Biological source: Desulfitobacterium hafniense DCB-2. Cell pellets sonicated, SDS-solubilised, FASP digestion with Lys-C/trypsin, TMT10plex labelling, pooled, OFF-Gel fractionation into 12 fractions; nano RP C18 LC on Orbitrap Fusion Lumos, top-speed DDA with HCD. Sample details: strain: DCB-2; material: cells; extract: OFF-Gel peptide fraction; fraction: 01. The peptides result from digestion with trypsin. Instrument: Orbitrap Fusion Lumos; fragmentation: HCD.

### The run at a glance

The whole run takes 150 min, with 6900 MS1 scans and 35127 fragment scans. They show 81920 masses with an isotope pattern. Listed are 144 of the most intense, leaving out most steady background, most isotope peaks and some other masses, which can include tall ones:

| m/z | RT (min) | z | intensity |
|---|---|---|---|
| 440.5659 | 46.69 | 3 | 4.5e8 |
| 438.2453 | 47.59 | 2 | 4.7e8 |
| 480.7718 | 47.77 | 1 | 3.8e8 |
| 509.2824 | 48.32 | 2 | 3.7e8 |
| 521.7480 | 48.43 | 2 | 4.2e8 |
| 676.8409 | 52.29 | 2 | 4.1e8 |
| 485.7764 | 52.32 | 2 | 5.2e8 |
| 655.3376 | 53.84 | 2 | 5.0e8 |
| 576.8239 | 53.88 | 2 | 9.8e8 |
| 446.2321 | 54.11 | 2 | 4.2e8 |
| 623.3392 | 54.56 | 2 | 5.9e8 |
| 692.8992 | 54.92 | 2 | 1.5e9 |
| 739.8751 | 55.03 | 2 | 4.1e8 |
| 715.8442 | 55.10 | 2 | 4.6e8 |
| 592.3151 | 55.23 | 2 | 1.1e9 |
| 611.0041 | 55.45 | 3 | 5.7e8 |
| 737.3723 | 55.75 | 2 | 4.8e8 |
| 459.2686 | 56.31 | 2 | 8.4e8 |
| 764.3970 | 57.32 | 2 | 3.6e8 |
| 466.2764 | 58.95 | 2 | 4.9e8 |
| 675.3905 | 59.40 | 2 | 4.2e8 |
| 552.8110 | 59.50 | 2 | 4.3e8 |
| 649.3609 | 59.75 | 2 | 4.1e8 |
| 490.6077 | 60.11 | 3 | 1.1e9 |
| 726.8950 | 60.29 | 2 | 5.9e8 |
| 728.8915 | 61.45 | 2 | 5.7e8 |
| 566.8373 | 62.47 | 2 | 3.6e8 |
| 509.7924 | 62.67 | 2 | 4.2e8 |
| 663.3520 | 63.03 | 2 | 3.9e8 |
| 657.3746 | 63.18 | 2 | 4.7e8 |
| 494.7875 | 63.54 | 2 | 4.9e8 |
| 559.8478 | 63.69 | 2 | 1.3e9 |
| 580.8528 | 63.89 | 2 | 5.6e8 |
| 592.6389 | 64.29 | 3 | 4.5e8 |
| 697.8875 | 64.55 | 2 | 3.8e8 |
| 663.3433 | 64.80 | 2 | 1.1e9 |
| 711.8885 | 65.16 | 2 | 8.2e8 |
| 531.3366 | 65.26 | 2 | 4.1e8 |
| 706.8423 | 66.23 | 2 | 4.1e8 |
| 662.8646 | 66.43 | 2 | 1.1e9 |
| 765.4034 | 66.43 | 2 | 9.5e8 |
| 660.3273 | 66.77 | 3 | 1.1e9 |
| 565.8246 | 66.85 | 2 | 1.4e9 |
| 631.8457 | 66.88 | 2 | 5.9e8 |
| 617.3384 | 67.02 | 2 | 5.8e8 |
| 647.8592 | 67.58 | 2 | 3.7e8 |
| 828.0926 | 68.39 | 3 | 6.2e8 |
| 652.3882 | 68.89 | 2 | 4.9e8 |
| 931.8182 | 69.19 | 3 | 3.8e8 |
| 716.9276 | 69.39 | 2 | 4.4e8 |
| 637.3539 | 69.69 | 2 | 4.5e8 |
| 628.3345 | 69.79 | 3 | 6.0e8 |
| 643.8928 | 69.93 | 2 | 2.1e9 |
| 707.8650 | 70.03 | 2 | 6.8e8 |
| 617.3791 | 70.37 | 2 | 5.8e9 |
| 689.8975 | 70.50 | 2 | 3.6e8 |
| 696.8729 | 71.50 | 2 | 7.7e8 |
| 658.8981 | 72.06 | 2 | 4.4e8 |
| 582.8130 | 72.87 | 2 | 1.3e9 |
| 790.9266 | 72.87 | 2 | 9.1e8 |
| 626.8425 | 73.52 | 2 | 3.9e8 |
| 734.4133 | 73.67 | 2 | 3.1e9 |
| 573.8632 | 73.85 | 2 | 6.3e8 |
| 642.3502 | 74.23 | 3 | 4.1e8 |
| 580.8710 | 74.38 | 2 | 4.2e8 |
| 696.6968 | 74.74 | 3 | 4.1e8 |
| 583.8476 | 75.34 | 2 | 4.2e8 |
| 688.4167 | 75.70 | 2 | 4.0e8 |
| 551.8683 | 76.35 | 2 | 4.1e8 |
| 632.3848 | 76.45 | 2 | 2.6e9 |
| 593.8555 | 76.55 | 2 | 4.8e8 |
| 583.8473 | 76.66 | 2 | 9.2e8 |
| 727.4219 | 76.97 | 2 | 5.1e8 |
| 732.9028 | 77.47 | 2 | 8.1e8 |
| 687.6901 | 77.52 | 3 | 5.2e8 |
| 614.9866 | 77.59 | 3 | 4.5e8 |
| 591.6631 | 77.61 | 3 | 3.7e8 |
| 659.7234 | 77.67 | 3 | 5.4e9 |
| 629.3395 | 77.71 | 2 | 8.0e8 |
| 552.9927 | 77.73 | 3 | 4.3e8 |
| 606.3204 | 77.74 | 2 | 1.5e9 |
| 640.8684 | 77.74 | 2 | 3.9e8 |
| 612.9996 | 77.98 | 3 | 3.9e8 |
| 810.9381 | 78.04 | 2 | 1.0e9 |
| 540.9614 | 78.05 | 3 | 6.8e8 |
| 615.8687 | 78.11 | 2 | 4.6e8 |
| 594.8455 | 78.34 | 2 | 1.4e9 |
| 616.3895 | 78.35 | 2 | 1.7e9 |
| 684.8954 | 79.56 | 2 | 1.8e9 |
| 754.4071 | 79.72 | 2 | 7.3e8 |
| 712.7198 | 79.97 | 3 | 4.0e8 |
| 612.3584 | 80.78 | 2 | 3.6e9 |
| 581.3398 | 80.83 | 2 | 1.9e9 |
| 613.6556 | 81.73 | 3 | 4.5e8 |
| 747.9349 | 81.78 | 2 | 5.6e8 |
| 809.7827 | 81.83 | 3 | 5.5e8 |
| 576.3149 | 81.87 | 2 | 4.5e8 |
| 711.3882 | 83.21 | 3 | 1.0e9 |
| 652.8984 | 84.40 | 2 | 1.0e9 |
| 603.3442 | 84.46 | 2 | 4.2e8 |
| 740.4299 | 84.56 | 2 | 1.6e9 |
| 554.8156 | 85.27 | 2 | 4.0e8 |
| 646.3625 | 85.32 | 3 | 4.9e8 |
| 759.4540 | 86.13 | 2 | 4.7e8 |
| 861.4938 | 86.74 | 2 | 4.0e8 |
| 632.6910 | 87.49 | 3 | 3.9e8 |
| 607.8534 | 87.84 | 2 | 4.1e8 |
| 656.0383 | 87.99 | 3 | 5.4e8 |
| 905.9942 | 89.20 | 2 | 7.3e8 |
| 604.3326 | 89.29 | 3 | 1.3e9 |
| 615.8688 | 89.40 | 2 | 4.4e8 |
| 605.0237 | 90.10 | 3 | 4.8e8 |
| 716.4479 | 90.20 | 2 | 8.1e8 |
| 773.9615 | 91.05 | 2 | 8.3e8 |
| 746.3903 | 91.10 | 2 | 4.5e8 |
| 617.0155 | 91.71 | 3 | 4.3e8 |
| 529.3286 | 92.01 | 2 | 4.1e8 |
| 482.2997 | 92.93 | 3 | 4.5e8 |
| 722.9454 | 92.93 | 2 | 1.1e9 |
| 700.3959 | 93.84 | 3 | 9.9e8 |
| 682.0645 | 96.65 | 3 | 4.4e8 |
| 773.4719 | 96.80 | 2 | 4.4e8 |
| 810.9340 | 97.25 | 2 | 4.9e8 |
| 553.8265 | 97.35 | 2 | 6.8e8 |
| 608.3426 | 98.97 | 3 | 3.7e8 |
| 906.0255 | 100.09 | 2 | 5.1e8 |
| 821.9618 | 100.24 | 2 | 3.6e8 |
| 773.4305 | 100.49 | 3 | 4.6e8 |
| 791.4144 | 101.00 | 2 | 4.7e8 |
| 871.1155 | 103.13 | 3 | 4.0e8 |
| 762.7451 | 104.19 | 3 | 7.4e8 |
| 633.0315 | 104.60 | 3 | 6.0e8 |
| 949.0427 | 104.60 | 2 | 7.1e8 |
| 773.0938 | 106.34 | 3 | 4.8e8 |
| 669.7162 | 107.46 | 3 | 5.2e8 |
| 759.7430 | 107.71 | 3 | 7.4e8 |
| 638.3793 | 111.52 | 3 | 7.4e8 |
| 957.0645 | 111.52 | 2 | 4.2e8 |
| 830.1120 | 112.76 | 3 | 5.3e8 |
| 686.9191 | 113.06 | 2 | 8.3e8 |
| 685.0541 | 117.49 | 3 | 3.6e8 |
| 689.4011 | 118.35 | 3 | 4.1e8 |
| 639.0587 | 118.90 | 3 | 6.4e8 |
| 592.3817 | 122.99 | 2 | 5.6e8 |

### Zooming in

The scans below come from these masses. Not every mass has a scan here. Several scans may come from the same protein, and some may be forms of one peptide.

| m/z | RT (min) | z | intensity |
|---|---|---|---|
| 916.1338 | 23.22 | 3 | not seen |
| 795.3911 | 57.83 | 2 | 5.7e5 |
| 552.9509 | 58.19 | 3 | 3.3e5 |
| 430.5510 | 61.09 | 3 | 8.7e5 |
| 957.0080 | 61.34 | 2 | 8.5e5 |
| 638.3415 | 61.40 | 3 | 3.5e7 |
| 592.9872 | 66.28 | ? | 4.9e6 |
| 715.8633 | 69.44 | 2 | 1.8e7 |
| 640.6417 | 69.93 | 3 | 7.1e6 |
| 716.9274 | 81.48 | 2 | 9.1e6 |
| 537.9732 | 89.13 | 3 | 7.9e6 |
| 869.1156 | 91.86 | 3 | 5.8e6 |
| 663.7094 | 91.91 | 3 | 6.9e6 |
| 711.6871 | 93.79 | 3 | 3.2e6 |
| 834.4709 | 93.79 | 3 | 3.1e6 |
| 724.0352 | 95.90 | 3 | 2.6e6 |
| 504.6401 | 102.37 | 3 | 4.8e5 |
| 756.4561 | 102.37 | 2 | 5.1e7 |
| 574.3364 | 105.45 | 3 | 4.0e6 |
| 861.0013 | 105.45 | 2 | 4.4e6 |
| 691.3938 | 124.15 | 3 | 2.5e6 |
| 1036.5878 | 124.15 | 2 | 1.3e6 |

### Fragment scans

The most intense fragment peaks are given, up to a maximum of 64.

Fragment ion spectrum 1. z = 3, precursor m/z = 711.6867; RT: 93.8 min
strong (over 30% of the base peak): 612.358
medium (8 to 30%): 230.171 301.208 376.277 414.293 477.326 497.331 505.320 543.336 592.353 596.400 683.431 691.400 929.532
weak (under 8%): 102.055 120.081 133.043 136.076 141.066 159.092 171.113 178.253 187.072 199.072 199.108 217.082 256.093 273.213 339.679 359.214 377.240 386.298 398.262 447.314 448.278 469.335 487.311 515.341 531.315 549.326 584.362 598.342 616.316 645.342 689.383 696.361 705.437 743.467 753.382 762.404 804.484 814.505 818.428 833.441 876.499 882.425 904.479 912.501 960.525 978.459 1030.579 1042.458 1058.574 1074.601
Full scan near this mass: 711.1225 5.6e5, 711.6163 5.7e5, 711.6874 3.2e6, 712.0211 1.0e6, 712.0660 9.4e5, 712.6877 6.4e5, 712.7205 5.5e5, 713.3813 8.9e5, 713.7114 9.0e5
Putative peptide: (tmt)-FATM(ox)GEC(cam)ASELWEK(tmt)
Match confidence: confident
Fragment matches:
230.17  whole tag
376.28  y1
505.32  y2
691.40  y3
120.08  immonium F
159.09  immonium W
882.43  b6
696.36  b4
549.33  b3
753.38  b5
818.43  b6-CH4SO
448.28  b2
102.06  immonium E
133.04  immonium C(cam)
804.48  y4
377.24  b1
531.32  b3-H2O
487.31  y2-H2O
689.38  b5-CH4SO
1042.46  b7
978.46  b7-CH4SO

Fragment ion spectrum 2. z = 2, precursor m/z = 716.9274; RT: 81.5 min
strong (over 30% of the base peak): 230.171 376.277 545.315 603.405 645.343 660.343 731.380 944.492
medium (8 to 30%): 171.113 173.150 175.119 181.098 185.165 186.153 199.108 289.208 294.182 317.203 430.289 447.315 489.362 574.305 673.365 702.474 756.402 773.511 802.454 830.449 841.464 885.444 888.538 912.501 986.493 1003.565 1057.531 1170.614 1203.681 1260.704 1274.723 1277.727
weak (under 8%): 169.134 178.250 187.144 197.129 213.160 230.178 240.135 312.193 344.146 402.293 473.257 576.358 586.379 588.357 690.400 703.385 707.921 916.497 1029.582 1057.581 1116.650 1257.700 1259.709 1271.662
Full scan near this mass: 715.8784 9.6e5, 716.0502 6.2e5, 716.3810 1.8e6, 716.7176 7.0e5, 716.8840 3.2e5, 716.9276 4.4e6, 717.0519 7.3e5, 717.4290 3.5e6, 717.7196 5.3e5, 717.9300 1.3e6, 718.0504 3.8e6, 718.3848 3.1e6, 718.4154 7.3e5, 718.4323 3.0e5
Putative peptide: (tmt)-SLDDAVNIK(tmt)
Match confidence: confident
Fragment matches:
230.17  whole tag
660.34  b4
376.28  y1
944.49  b7
731.38  b5
545.32  b3
603.41  y3
830.45  b6
773.51  y5
317.20  b1
489.36  y2
888.54  y6
171.11  internal AV
802.45  a6
702.47  y4
289.21  a1
430.29  b2
1003.57  y7
703.39  a5
707.92  parent-H2O^2
1116.65  y8
916.50  a7
402.29  a2
1029.58  a8
1057.58  b8
586.38  y3-NH3
344.15  internal LDD

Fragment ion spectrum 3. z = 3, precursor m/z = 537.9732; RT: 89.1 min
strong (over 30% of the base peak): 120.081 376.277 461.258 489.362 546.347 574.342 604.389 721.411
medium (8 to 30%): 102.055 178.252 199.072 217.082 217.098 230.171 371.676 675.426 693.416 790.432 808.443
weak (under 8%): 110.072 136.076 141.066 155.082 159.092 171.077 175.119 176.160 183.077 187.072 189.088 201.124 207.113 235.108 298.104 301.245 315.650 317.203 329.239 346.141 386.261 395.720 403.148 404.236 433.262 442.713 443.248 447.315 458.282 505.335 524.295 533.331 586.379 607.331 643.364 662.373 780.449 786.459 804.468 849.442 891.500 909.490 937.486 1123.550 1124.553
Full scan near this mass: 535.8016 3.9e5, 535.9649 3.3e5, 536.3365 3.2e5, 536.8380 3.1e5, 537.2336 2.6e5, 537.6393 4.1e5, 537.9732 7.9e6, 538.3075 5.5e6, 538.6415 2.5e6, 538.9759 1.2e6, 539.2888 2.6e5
Putative peptide: (tmt)-SSGIFSEADLK(tmt)
Match confidence: confident
Fragment matches:
574.34  b4
376.28  y1
120.08  immonium F
489.36  y2
461.26  b3
604.39  y3
546.35  a4
721.41  b5
675.43  y4
230.17  whole tag
790.43  b6-H2O
217.08  internal SE
808.44  b6
217.10  internal FS-H2O
102.06  immonium E
199.07  internal SE-H2O
693.42  a5
1124.55  b9 iso1
189.09  internal SE-CO
937.49  b7
1123.55  b9
891.50  y6
404.24  b2
804.47  y5
317.20  b1
433.26  a3
786.46  y5-H2O
909.49  a7
207.11  internal FS-CO
780.45  a6
235.11  internal FS
586.38  y3-H2O
187.07  internal AD
443.25  b3-H2O
403.15  internal SEAD

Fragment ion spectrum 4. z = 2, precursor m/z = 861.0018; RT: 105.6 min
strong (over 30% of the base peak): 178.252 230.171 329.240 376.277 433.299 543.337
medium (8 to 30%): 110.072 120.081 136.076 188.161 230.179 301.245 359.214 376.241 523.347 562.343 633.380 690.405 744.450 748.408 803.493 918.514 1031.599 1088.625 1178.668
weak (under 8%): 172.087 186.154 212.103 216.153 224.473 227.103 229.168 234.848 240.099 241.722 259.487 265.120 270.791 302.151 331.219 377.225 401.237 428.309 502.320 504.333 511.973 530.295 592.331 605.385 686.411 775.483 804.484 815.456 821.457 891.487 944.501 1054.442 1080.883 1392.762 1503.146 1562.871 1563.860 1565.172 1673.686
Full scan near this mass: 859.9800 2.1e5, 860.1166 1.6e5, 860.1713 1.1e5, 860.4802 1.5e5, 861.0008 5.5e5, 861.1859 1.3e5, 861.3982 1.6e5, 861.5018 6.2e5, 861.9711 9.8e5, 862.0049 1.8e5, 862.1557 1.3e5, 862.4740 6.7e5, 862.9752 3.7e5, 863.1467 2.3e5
Putative peptide: (tmt)-VVDFIGIDAEGK(tmt)
Match confidence: confident
Fragment matches:
230.17  whole tag
543.34  b3
376.28  y1
433.30  y2
329.24  b1
690.41  b4
918.51  y7
633.38  y4
120.08  immonium F
301.25  a1
1088.63  b8
748.41  y5
1178.67  y9
562.34  y3
803.49  b5
1031.60  y8
428.31  b2
1392.76  y11

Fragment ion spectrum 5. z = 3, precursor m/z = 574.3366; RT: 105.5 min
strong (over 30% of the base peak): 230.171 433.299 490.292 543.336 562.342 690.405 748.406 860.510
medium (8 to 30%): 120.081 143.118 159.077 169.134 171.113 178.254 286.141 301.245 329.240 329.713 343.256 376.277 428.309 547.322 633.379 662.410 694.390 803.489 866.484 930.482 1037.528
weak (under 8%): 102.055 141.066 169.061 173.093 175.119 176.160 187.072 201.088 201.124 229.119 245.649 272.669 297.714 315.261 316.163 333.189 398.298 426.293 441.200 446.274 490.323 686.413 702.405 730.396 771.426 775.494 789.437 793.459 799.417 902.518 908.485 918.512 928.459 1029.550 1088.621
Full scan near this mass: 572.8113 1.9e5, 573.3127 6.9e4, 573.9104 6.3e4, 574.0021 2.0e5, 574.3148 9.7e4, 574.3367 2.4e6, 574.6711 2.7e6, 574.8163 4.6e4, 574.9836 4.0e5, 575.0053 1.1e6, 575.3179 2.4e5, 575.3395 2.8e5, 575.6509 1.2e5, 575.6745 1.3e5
The same neutral mass as scan 4, at another charge and at about the same time. The peaks in common include that scan's b5, b8, y1, y2, y3, y4, y5 and y7.
Putative peptide: (tmt)-VVDFIGIDAEGK(tmt)
Match confidence: confident
Fragment matches:
543.34  b3
690.41  b4
433.30  y2
860.51  b6
562.34  y3
748.41  y5
230.17  whole tag
633.38  y4
803.49  b5
143.12  internal IG-CO
376.28  y1
120.08  immonium F
329.24  b1
662.41  a4
286.14  internal GID
159.08  internal DA-CO
171.11  internal IG
428.31  b2
301.25  a1
775.49  a5
187.07  internal DA
229.12  internal ID
918.51  y7
1088.62  b8
173.09  internal AE-CO
102.06  immonium E
730.40  y5-H2O
201.09  internal AE
272.67  y3-H2O^2
201.12  internal ID-CO

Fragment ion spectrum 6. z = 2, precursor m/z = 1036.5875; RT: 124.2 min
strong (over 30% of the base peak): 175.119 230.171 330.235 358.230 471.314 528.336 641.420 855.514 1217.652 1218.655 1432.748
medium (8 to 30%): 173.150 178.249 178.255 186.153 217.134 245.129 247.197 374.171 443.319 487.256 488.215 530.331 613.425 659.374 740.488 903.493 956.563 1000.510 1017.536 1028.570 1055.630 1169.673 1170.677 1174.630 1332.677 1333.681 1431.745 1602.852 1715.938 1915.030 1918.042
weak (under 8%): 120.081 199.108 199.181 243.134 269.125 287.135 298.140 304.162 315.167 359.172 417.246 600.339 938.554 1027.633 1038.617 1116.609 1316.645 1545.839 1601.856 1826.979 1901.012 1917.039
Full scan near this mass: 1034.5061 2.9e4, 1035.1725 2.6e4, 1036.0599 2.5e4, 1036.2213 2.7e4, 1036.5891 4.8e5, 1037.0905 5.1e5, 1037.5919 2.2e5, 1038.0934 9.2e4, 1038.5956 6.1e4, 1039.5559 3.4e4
Putative peptide: (tmt)-QLGIVDTVNPFELLER
Match confidence: confident
Fragment matches:
358.23  b1
230.17  whole tag
1218.66  y10 iso1
528.34  b3
175.12  y1
1217.65  y10
330.24  a1
641.42  b4
855.51  b6
471.31  b2
530.33  y4
903.49  y7
1170.68  b9 iso1
1169.67  b9
374.17  internal PFE
613.43  a4
245.13  internal PF
487.26  internal PFEL
217.13  internal PF-CO
740.49  b5
956.56  b7
1017.54  y8
1000.51  y8-NH3
1431.75  y12
1332.68  y11
1055.63  b8
488.22  internal NPFE
443.32  a2
659.37  y5
1116.61  y9
1601.86  y14
287.14  y2-NH3
304.16  y2
938.55  b7-H2O
120.08  immonium F
417.25  y3
243.13  internal EL
359.17  internal NPF
600.34  internal PFELL
1027.63  a8
315.17  internal TVN

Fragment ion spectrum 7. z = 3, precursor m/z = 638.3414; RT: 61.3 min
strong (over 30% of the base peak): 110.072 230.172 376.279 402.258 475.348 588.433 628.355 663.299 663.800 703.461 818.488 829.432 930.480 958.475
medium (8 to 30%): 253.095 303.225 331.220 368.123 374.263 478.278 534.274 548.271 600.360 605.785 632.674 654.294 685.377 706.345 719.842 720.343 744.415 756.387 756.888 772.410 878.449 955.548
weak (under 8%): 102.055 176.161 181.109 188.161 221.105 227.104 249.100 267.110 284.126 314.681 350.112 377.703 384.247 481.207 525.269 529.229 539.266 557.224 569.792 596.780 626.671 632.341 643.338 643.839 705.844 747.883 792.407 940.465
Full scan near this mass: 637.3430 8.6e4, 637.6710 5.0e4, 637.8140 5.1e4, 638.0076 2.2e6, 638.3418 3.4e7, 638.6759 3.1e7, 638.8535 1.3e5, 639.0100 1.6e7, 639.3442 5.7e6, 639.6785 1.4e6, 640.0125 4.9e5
Putative peptide: (tmt)-TAPEGSGEHDDLVK(tmt)
Match confidence: confident
Fragment matches:
376.28  y1
110.07  immonium H
958.48  b8
475.35  y2
818.49  y5
402.26  b2
663.80  b11^2 iso1
663.30  b11^2
703.46  y4
588.43  y3
230.17  whole tag
930.48  a8
829.43  b7
628.36  b4
331.22  b1
253.10  internal HD
605.79  b10^2
478.28  y6^2
368.12  internal HDD
632.67  parent-NH3^3
685.38  b5
548.27  b9^2
772.41  b6
756.89  y12^2 iso1
654.29  b11-H2O^2
374.26  a2
955.55  y6
720.34  b12^2 iso1
756.39  y12^2
744.42  a6
600.36  a4
719.84  b12^2
303.23  a1
481.21  internal HDDL
643.84  y10^2 iso1
102.06  immonium E
227.10  internal PE
643.34  y10^2
539.27  b9-H2O^2
632.34  parent-H2O^3
267.11  internal EH
596.78  b10-H2O^2
384.25  b2-H2O
249.10  internal EH-H2O
284.13  internal PEG
940.47  b8-H2O
557.22  internal PEGSGE

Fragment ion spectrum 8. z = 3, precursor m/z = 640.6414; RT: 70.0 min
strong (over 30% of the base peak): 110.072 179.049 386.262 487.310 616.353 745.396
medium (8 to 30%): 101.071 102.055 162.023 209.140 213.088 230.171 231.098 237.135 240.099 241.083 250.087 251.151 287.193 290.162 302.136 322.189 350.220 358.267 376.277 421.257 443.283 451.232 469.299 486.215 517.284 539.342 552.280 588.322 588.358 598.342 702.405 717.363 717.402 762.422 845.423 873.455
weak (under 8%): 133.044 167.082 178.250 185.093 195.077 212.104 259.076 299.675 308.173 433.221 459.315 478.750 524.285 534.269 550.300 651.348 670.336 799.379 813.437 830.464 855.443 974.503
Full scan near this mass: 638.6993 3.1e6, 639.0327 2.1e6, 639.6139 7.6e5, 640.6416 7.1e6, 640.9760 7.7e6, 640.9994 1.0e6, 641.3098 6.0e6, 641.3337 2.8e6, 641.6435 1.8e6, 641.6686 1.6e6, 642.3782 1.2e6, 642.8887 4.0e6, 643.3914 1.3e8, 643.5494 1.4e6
Putative peptide: (tmt)-GVTEEQM(ox)TEAIHVAC(cam)
Match confidence: confident
Fragment matches:
616.35  b4
745.40  b5
110.07  immonium H
487.31  b3
386.26  b2
179.05  y1
873.46  b6
237.14  internal HV
588.36  a4
469.30  b3-H2O
209.14  internal HV-CO
102.06  immonium E
486.22  y4
322.19  internal AIH
717.40  a5
358.27  a2
230.17  whole tag
250.09  y2
287.19  b1
451.23  internal EAIH
251.15  internal IH
421.26  internal AIHV
231.10  internal TE
101.07  immonium Q
302.14  internal TEA
350.22  internal IHV
213.09  internal TE-H2O
598.34  b4-H2O
133.04  immonium C(cam)
308.17  internal HVA
670.34  y6
459.32  a3
855.44  b6-H2O
799.38  y7

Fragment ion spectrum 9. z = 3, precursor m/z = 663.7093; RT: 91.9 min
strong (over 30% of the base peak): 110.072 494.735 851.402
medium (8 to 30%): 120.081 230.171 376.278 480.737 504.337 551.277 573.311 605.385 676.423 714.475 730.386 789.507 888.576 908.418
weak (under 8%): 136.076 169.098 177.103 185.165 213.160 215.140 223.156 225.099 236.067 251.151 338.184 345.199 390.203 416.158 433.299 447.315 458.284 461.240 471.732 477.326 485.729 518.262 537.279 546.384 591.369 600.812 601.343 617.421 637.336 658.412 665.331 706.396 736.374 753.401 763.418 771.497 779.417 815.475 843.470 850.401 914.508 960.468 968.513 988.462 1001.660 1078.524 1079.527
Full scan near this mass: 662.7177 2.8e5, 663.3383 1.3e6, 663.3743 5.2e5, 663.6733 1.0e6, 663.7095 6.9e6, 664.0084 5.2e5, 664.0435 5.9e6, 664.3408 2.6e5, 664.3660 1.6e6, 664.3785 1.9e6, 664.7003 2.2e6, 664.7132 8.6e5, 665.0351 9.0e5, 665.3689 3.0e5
Putative peptide: (tmt)-DLDYDHLVLATGAK(tmt)
Match confidence: confident
Fragment matches:
851.40  b5
110.07  immonium H
494.74  b6^2
573.31  b3
676.42  y5
605.39  y4
230.17  whole tag
789.51  y6
376.28  y1
504.34  y3
888.58  y7
551.28  b7^2
736.37  b4
988.46  b6
447.32  y2
136.08  immonium Y
345.20  b1
416.16  internal YDH
485.73  b6-H2O^2
458.28  b2
600.81  b8^2
185.17  internal LV-CO
960.47  a6
251.15  internal HL
213.16  internal LV
658.41  y5-H2O
1001.66  y8
223.16  internal HL-CO
771.50  y6-H2O
Probably co-isolated: (tmt)-ELEEIAM(ox)SEPAIGK(tmt) (3+, m/z 664.37): y2 433.30, y3 546.38, b3 601.34, y4 617.42, y5 714.48, b4 730.39, b5 843.47, b6 914.51

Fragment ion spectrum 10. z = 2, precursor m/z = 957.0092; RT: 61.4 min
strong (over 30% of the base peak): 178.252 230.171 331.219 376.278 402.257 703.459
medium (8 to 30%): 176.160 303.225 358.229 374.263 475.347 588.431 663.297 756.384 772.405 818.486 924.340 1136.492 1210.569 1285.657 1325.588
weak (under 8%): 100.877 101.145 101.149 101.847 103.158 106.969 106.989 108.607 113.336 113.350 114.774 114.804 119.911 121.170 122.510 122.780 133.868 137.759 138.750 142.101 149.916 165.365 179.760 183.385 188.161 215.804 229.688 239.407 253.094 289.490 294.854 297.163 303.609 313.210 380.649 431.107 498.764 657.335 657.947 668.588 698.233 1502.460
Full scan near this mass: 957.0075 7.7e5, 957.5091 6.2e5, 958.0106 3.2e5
Same neutral mass as scan 7, in a different charge state and at about the same time. Shared peaks include scan 7's b6, b11^2, y1, y2, y3, y4, y5 and y12^2.
Putative peptide: (tmt)-TAPEGSGEHDDLVK(tmt)
Match confidence: confident
Fragment matches:
331.22  b1
230.17  whole tag
402.26  b2
376.28  y1
703.46  y4
588.43  y3
1325.59  b11
663.30  b11^2
475.35  y2
303.23  a1
1210.57  b10
1285.66  y10
818.49  y5
374.26  a2
772.41  b6
756.38  y12^2
253.09  internal HD

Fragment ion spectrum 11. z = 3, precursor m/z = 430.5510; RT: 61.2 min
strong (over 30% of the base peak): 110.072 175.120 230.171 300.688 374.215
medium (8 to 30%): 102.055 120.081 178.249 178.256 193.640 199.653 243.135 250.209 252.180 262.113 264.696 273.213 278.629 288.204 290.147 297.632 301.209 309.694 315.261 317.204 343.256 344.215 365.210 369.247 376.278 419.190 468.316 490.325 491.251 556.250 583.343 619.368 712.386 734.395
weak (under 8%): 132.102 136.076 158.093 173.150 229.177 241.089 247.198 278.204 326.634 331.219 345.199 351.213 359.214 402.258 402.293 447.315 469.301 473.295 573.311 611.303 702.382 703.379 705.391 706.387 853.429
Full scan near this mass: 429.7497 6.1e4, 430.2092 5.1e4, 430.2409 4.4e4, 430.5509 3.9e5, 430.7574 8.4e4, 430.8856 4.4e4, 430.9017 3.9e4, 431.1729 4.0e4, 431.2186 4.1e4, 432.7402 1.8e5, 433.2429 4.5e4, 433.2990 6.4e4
Putative peptide: (tmt)-IFEDHEDR
Match confidence: confident
Fragment matches:
230.17  whole tag
110.07  immonium H
175.12  y1
343.26  b1
419.19  y3
734.40  b4
120.08  immonium F
102.06  immonium E
290.15  y2
556.25  y4
315.26  a1
278.63  y4^2
490.33  b2
619.37  b3
158.09  y1-NH3

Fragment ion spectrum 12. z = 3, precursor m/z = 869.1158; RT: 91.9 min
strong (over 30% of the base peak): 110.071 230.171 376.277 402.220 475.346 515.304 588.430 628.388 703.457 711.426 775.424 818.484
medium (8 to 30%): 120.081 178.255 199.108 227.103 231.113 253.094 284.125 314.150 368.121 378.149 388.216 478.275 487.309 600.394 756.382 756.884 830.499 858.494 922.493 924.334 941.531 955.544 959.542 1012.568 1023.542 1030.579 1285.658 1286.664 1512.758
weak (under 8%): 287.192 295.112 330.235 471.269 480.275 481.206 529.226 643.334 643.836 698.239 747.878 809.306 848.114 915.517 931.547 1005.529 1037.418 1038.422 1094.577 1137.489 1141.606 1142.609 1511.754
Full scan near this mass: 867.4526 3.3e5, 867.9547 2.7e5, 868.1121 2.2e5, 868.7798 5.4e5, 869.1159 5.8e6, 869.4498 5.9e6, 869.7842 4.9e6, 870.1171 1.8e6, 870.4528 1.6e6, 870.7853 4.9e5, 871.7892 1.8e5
Against scan 10, the neutral mass is about 692.32 Da heavier. The peaks in common include scan 10's y1, y2, y3, y4, y5, y10 and y12^2. Moved by the same mass: scan 10's b1 to 1023.54 (b7 here), b2 to 1094.58 (b8 here).
Putative peptide: (tmt)-GDIIM(ox)FTAPEGSGEHDDLVK(tmt)
Match confidence: confident
Fragment matches:
628.39  b4
402.22  b2
515.30  b3
376.28  y1
711.43  b5-CH4SO
588.43  y3
818.48  y5
230.17  whole tag
110.07  immonium H
703.46  y4
775.42  b5
475.35  y2
600.39  a4
120.08  immonium F
959.54  b7-CH4SO
955.54  y6
756.88  y12^2 iso1
858.49  b6-CH4SO
487.31  a3
1030.58  b8-CH4SO
227.10  internal PE
253.09  internal HD
756.38  y12^2
368.12  internal HDD
284.13  internal PEG
478.28  y6^2
199.11  internal PE-CO
1286.66  y10 iso1
1023.54  b7
1285.66  y10
922.49  b6
1142.61  y8 iso1
643.84  y10^2 iso1
1511.75  y12
1094.58  b8
643.33  y10^2
1141.61  y8
287.19  b1
481.21  internal HDDL
295.11  internal M(ox)F
1005.53  b7-H2O

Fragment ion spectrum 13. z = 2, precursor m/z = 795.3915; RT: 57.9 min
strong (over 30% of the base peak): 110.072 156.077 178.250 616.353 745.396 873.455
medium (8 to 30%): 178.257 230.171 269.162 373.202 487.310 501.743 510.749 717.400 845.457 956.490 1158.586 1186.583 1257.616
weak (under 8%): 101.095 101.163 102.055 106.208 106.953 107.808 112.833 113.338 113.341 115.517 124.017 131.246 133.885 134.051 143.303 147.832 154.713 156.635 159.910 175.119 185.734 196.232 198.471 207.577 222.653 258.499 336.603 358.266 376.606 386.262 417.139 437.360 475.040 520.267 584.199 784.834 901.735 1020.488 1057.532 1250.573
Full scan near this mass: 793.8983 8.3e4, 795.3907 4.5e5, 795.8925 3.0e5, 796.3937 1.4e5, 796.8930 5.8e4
Against scan 8, this peptide measures about 330.13 Da lighter. Recurring here: that scan's b2, b3, b4, b5 and b6. Moved by the same mass: that scan's y4 to 156.08 (y1 here).
Putative peptide: (tmt)-GVTEEQM(ox)TEAIH
Match confidence: confident
Fragment matches:
156.08  y1
873.46  b6
745.40  b5
110.07  immonium H
616.35  b4
1257.62  b10-CH4SO
1186.58  b9-CH4SO
487.31  b3
230.17  whole tag
269.16  y2
717.40  a5
845.46  a6
956.49  b7-CH4SO
1020.49  b7
1250.57  b9
386.26  b2
358.27  a2
102.06  immonium E

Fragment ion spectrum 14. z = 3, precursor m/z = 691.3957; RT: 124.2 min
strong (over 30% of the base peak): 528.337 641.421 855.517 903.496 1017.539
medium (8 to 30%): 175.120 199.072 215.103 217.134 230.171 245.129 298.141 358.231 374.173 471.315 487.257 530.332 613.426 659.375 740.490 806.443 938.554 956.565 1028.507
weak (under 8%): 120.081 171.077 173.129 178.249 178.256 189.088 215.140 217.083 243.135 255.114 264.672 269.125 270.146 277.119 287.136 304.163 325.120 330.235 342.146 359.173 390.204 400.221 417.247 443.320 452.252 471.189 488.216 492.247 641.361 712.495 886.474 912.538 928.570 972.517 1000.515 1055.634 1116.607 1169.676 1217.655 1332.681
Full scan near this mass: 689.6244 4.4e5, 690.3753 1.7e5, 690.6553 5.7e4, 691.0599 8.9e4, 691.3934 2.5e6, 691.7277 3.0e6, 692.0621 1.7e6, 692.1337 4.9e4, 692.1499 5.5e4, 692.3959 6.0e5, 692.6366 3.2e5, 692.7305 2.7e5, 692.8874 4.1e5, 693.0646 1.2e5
Same neutral mass as scan 6, in a different charge state and at about the same time. Recurring here: that scan's y3, y4, y5, y7, y8, y9, y10 and y11.
Putative peptide: (tmt)-QLGIVDTVNPFELLER
Match confidence: confident
Fragment matches:
641.42  b4
528.34  b3
903.50  y7
855.52  b6
1017.54  y8
740.49  b5
938.55  b7-H2O
358.23  b1
175.12  y1
806.44  y6
530.33  y4
659.38  y5
613.43  a4
956.57  b7
471.32  b2
374.17  internal PFE
217.13  internal PF-CO
215.10  internal VD
230.17  whole tag
245.13  internal PF
487.26  internal PFEL
199.07  internal DT-H2O
1000.52  y8-NH3
417.25  y3
1116.61  y9
217.08  internal DT
120.08  immonium F
304.16  y2
330.24  a1
488.22  internal NPFE
641.36  y5-H2O
277.12  internal FE
452.25  y7^2
287.14  y2-NH3
1169.68  b9
243.14  internal EL
1332.68  y11
400.22  y3-NH3
886.47  y7-NH3
189.09  internal DT-CO
443.32  a2
1055.63  b8
928.57  a7
359.17  internal NPF
712.50  a5
1217.66  y10
390.20  internal FEL
215.14  internal EL-CO

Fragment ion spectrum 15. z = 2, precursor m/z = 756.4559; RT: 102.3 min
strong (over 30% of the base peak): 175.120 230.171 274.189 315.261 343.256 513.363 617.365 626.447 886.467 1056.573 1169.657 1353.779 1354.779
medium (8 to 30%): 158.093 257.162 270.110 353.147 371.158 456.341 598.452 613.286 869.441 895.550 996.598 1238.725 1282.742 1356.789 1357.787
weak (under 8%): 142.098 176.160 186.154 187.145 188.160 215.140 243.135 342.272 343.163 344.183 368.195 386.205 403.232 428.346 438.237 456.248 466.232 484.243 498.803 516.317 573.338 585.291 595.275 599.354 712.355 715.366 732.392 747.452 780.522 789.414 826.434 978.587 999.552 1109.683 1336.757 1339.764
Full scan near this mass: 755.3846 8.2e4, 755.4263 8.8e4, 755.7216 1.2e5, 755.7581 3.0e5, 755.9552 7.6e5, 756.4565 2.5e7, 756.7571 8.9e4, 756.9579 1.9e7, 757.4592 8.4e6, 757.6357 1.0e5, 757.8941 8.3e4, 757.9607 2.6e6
Putative peptide: (tmt)-IIGLPGDTLEVR
Match confidence: confident
Fragment matches:
230.17  whole tag
617.37  y5
626.45  b4
513.36  b3
343.26  b1
274.19  y2
1169.66  y11
886.47  y8
315.26  a1
1056.57  y10
175.12  y1
895.55  b7
456.34  b2
598.45  a4
270.11  internal PGD
996.60  b8
613.29  internal PGDTLE
371.16  internal PGDT
869.44  y8-NH3
257.16  y2-NH3
158.09  y1-NH3
1238.73  b10
999.55  y9
484.24  internal PGDTL
428.35  a2
978.59  b8-H2O
215.14  internal TL
516.32  y4
344.18  internal TLE
789.41  y7
187.15  internal TL-CO
1109.68  b9
732.39  y6
403.23  y3
243.14  internal LE
780.52  b6
747.45  parent-H2O^2
715.37  y6-NH3
599.35  y5-H2O
386.21  y3-NH3

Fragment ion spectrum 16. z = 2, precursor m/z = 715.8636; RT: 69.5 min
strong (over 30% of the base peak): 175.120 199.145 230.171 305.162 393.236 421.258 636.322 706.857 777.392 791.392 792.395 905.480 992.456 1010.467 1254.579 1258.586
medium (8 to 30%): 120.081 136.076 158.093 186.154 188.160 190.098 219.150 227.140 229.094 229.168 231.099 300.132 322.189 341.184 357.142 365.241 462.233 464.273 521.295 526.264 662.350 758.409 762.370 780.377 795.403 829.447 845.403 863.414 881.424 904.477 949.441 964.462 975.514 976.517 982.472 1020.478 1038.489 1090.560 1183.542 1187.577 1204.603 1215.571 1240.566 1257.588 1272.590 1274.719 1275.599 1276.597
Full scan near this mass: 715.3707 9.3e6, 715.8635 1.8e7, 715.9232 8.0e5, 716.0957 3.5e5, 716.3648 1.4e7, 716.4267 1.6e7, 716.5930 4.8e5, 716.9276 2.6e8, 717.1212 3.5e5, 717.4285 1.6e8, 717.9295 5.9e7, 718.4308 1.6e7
Putative peptide: no reliable match

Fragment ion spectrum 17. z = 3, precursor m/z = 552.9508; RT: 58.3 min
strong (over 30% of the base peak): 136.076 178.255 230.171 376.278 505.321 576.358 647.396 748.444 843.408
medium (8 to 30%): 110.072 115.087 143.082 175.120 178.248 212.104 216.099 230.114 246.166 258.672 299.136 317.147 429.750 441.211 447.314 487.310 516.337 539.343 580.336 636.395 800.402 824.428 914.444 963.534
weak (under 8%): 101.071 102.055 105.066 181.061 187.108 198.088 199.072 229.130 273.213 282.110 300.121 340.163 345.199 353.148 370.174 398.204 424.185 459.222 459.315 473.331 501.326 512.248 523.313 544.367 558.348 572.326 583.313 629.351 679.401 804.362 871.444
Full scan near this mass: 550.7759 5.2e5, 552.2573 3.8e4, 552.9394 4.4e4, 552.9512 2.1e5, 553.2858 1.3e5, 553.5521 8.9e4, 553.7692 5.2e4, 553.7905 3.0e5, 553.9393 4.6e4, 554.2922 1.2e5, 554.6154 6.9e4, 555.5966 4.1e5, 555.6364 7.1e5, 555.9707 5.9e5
Putative peptide: (tmt)-DM(ox)ASM(ox)AAAAAEK(tmt)
Match confidence: tentative
Fragment matches:
576.36  y3
376.28  y1
647.40  y4
230.17  whole tag
505.32  y2
487.31  y2-H2O
345.20  b1
102.06  immonium E
583.31  y10^2
558.35  y3-H2O

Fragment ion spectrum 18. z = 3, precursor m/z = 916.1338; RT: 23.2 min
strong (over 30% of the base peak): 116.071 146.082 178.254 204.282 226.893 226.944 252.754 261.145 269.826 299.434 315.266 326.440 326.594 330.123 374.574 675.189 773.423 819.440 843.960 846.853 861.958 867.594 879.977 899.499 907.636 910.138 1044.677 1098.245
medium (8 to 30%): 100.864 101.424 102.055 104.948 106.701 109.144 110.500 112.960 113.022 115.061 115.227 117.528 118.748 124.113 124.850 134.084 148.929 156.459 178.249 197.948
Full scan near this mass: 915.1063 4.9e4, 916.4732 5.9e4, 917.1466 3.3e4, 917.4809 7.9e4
Putative peptide: unassigned

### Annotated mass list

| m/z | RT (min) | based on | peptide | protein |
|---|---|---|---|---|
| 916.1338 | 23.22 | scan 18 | unassigned | - |
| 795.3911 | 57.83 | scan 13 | (tmt)-GVTEEQM(ox)TEAIH | Alkylhydroperoxidase like protein, AhpD family (B8FS90) |
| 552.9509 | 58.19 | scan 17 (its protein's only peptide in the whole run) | (tmt)-DM(ox)ASM(ox)AAAAAEK(tmt) (uncertain) | histidine kinase (B8FQJ2), if the peptide is right (rests on one peptide) |
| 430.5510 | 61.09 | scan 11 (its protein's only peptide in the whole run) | (tmt)-IFEDHEDR | Transposase IS200-like domain-containing protein (B8FWP1) (rests on one peptide) |
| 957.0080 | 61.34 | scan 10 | (tmt)-TAPEGSGEHDDLVK(tmt) | Signal peptidase I (B8G2F7) |
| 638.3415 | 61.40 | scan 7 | (tmt)-TAPEGSGEHDDLVK(tmt) | Signal peptidase I (B8G2F7) |
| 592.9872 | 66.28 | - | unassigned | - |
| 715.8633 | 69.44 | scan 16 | unassigned | - |
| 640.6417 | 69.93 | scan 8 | (tmt)-GVTEEQM(ox)TEAIHVAC(cam) | Alkylhydroperoxidase like protein, AhpD family (B8FS90) |
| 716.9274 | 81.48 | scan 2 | (tmt)-SLDDAVNIK(tmt) | FAD-dependent pyridine nucleotide-disulphide oxidoreductase (B8G0P9) |
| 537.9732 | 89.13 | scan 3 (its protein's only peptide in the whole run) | (tmt)-SSGIFSEADLK(tmt) | Xanthine/uracil/vitamin C permease (B8FT66) (rests on one peptide) |
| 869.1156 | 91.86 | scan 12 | (tmt)-GDIIM(ox)FTAPEGSGEHDDLVK(tmt) | Signal peptidase I (B8G2F7) |
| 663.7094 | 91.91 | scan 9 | (tmt)-DLDYDHLVLATGAK(tmt) | FAD-dependent pyridine nucleotide-disulphide oxidoreductase (B8G0P9) |
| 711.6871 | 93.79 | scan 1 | (tmt)-FATM(ox)GEC(cam)ASELWEK(tmt) | Alkylhydroperoxidase like protein, AhpD family (B8FS90) |
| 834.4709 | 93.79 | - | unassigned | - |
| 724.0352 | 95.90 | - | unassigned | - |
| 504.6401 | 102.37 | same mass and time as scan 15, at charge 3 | (tmt)-IIGLPGDTLEVR | Signal peptidase I (B8G2F7) |
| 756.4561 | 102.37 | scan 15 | (tmt)-IIGLPGDTLEVR | Signal peptidase I (B8G2F7) |
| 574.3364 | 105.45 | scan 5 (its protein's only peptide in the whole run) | (tmt)-VVDFIGIDAEGK(tmt) | Phosphodiester glycosidase domain-containing protein (B8FX84) (rests on one peptide) |
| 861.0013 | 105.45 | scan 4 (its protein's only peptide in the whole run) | (tmt)-VVDFIGIDAEGK(tmt) | Phosphodiester glycosidase domain-containing protein (B8FX84) (rests on one peptide) |
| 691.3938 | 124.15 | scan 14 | (tmt)-QLGIVDTVNPFELLER | FAD-dependent pyridine nucleotide-disulphide oxidoreductase (B8G0P9) |
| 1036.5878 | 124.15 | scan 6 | (tmt)-QLGIVDTVNPFELLER | FAD-dependent pyridine nucleotide-disulphide oxidoreductase (B8G0P9) |

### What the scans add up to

- Scans 1, 8 and 13: 3 peptides of Alkylhydroperoxidase like protein, AhpD family (Dhaf_3862, B8FS90). These scans cover residues 13-26 and 73-87 of its 110 residues.
- Scans 2, 6, 9 and 14: 3 peptides of FAD-dependent pyridine nucleotide-disulphide oxidoreductase (Dhaf_0250, B8G0P9). These scans cover residues 108-121, 140-148 and 456-471 of its 564 residues.
- Scans 7, 10, 12 and 15: 3 peptides of Signal peptidase I (Dhaf_3289, B8G2F7). These scans cover residues 65-84 and 86-97 of its 173 residues.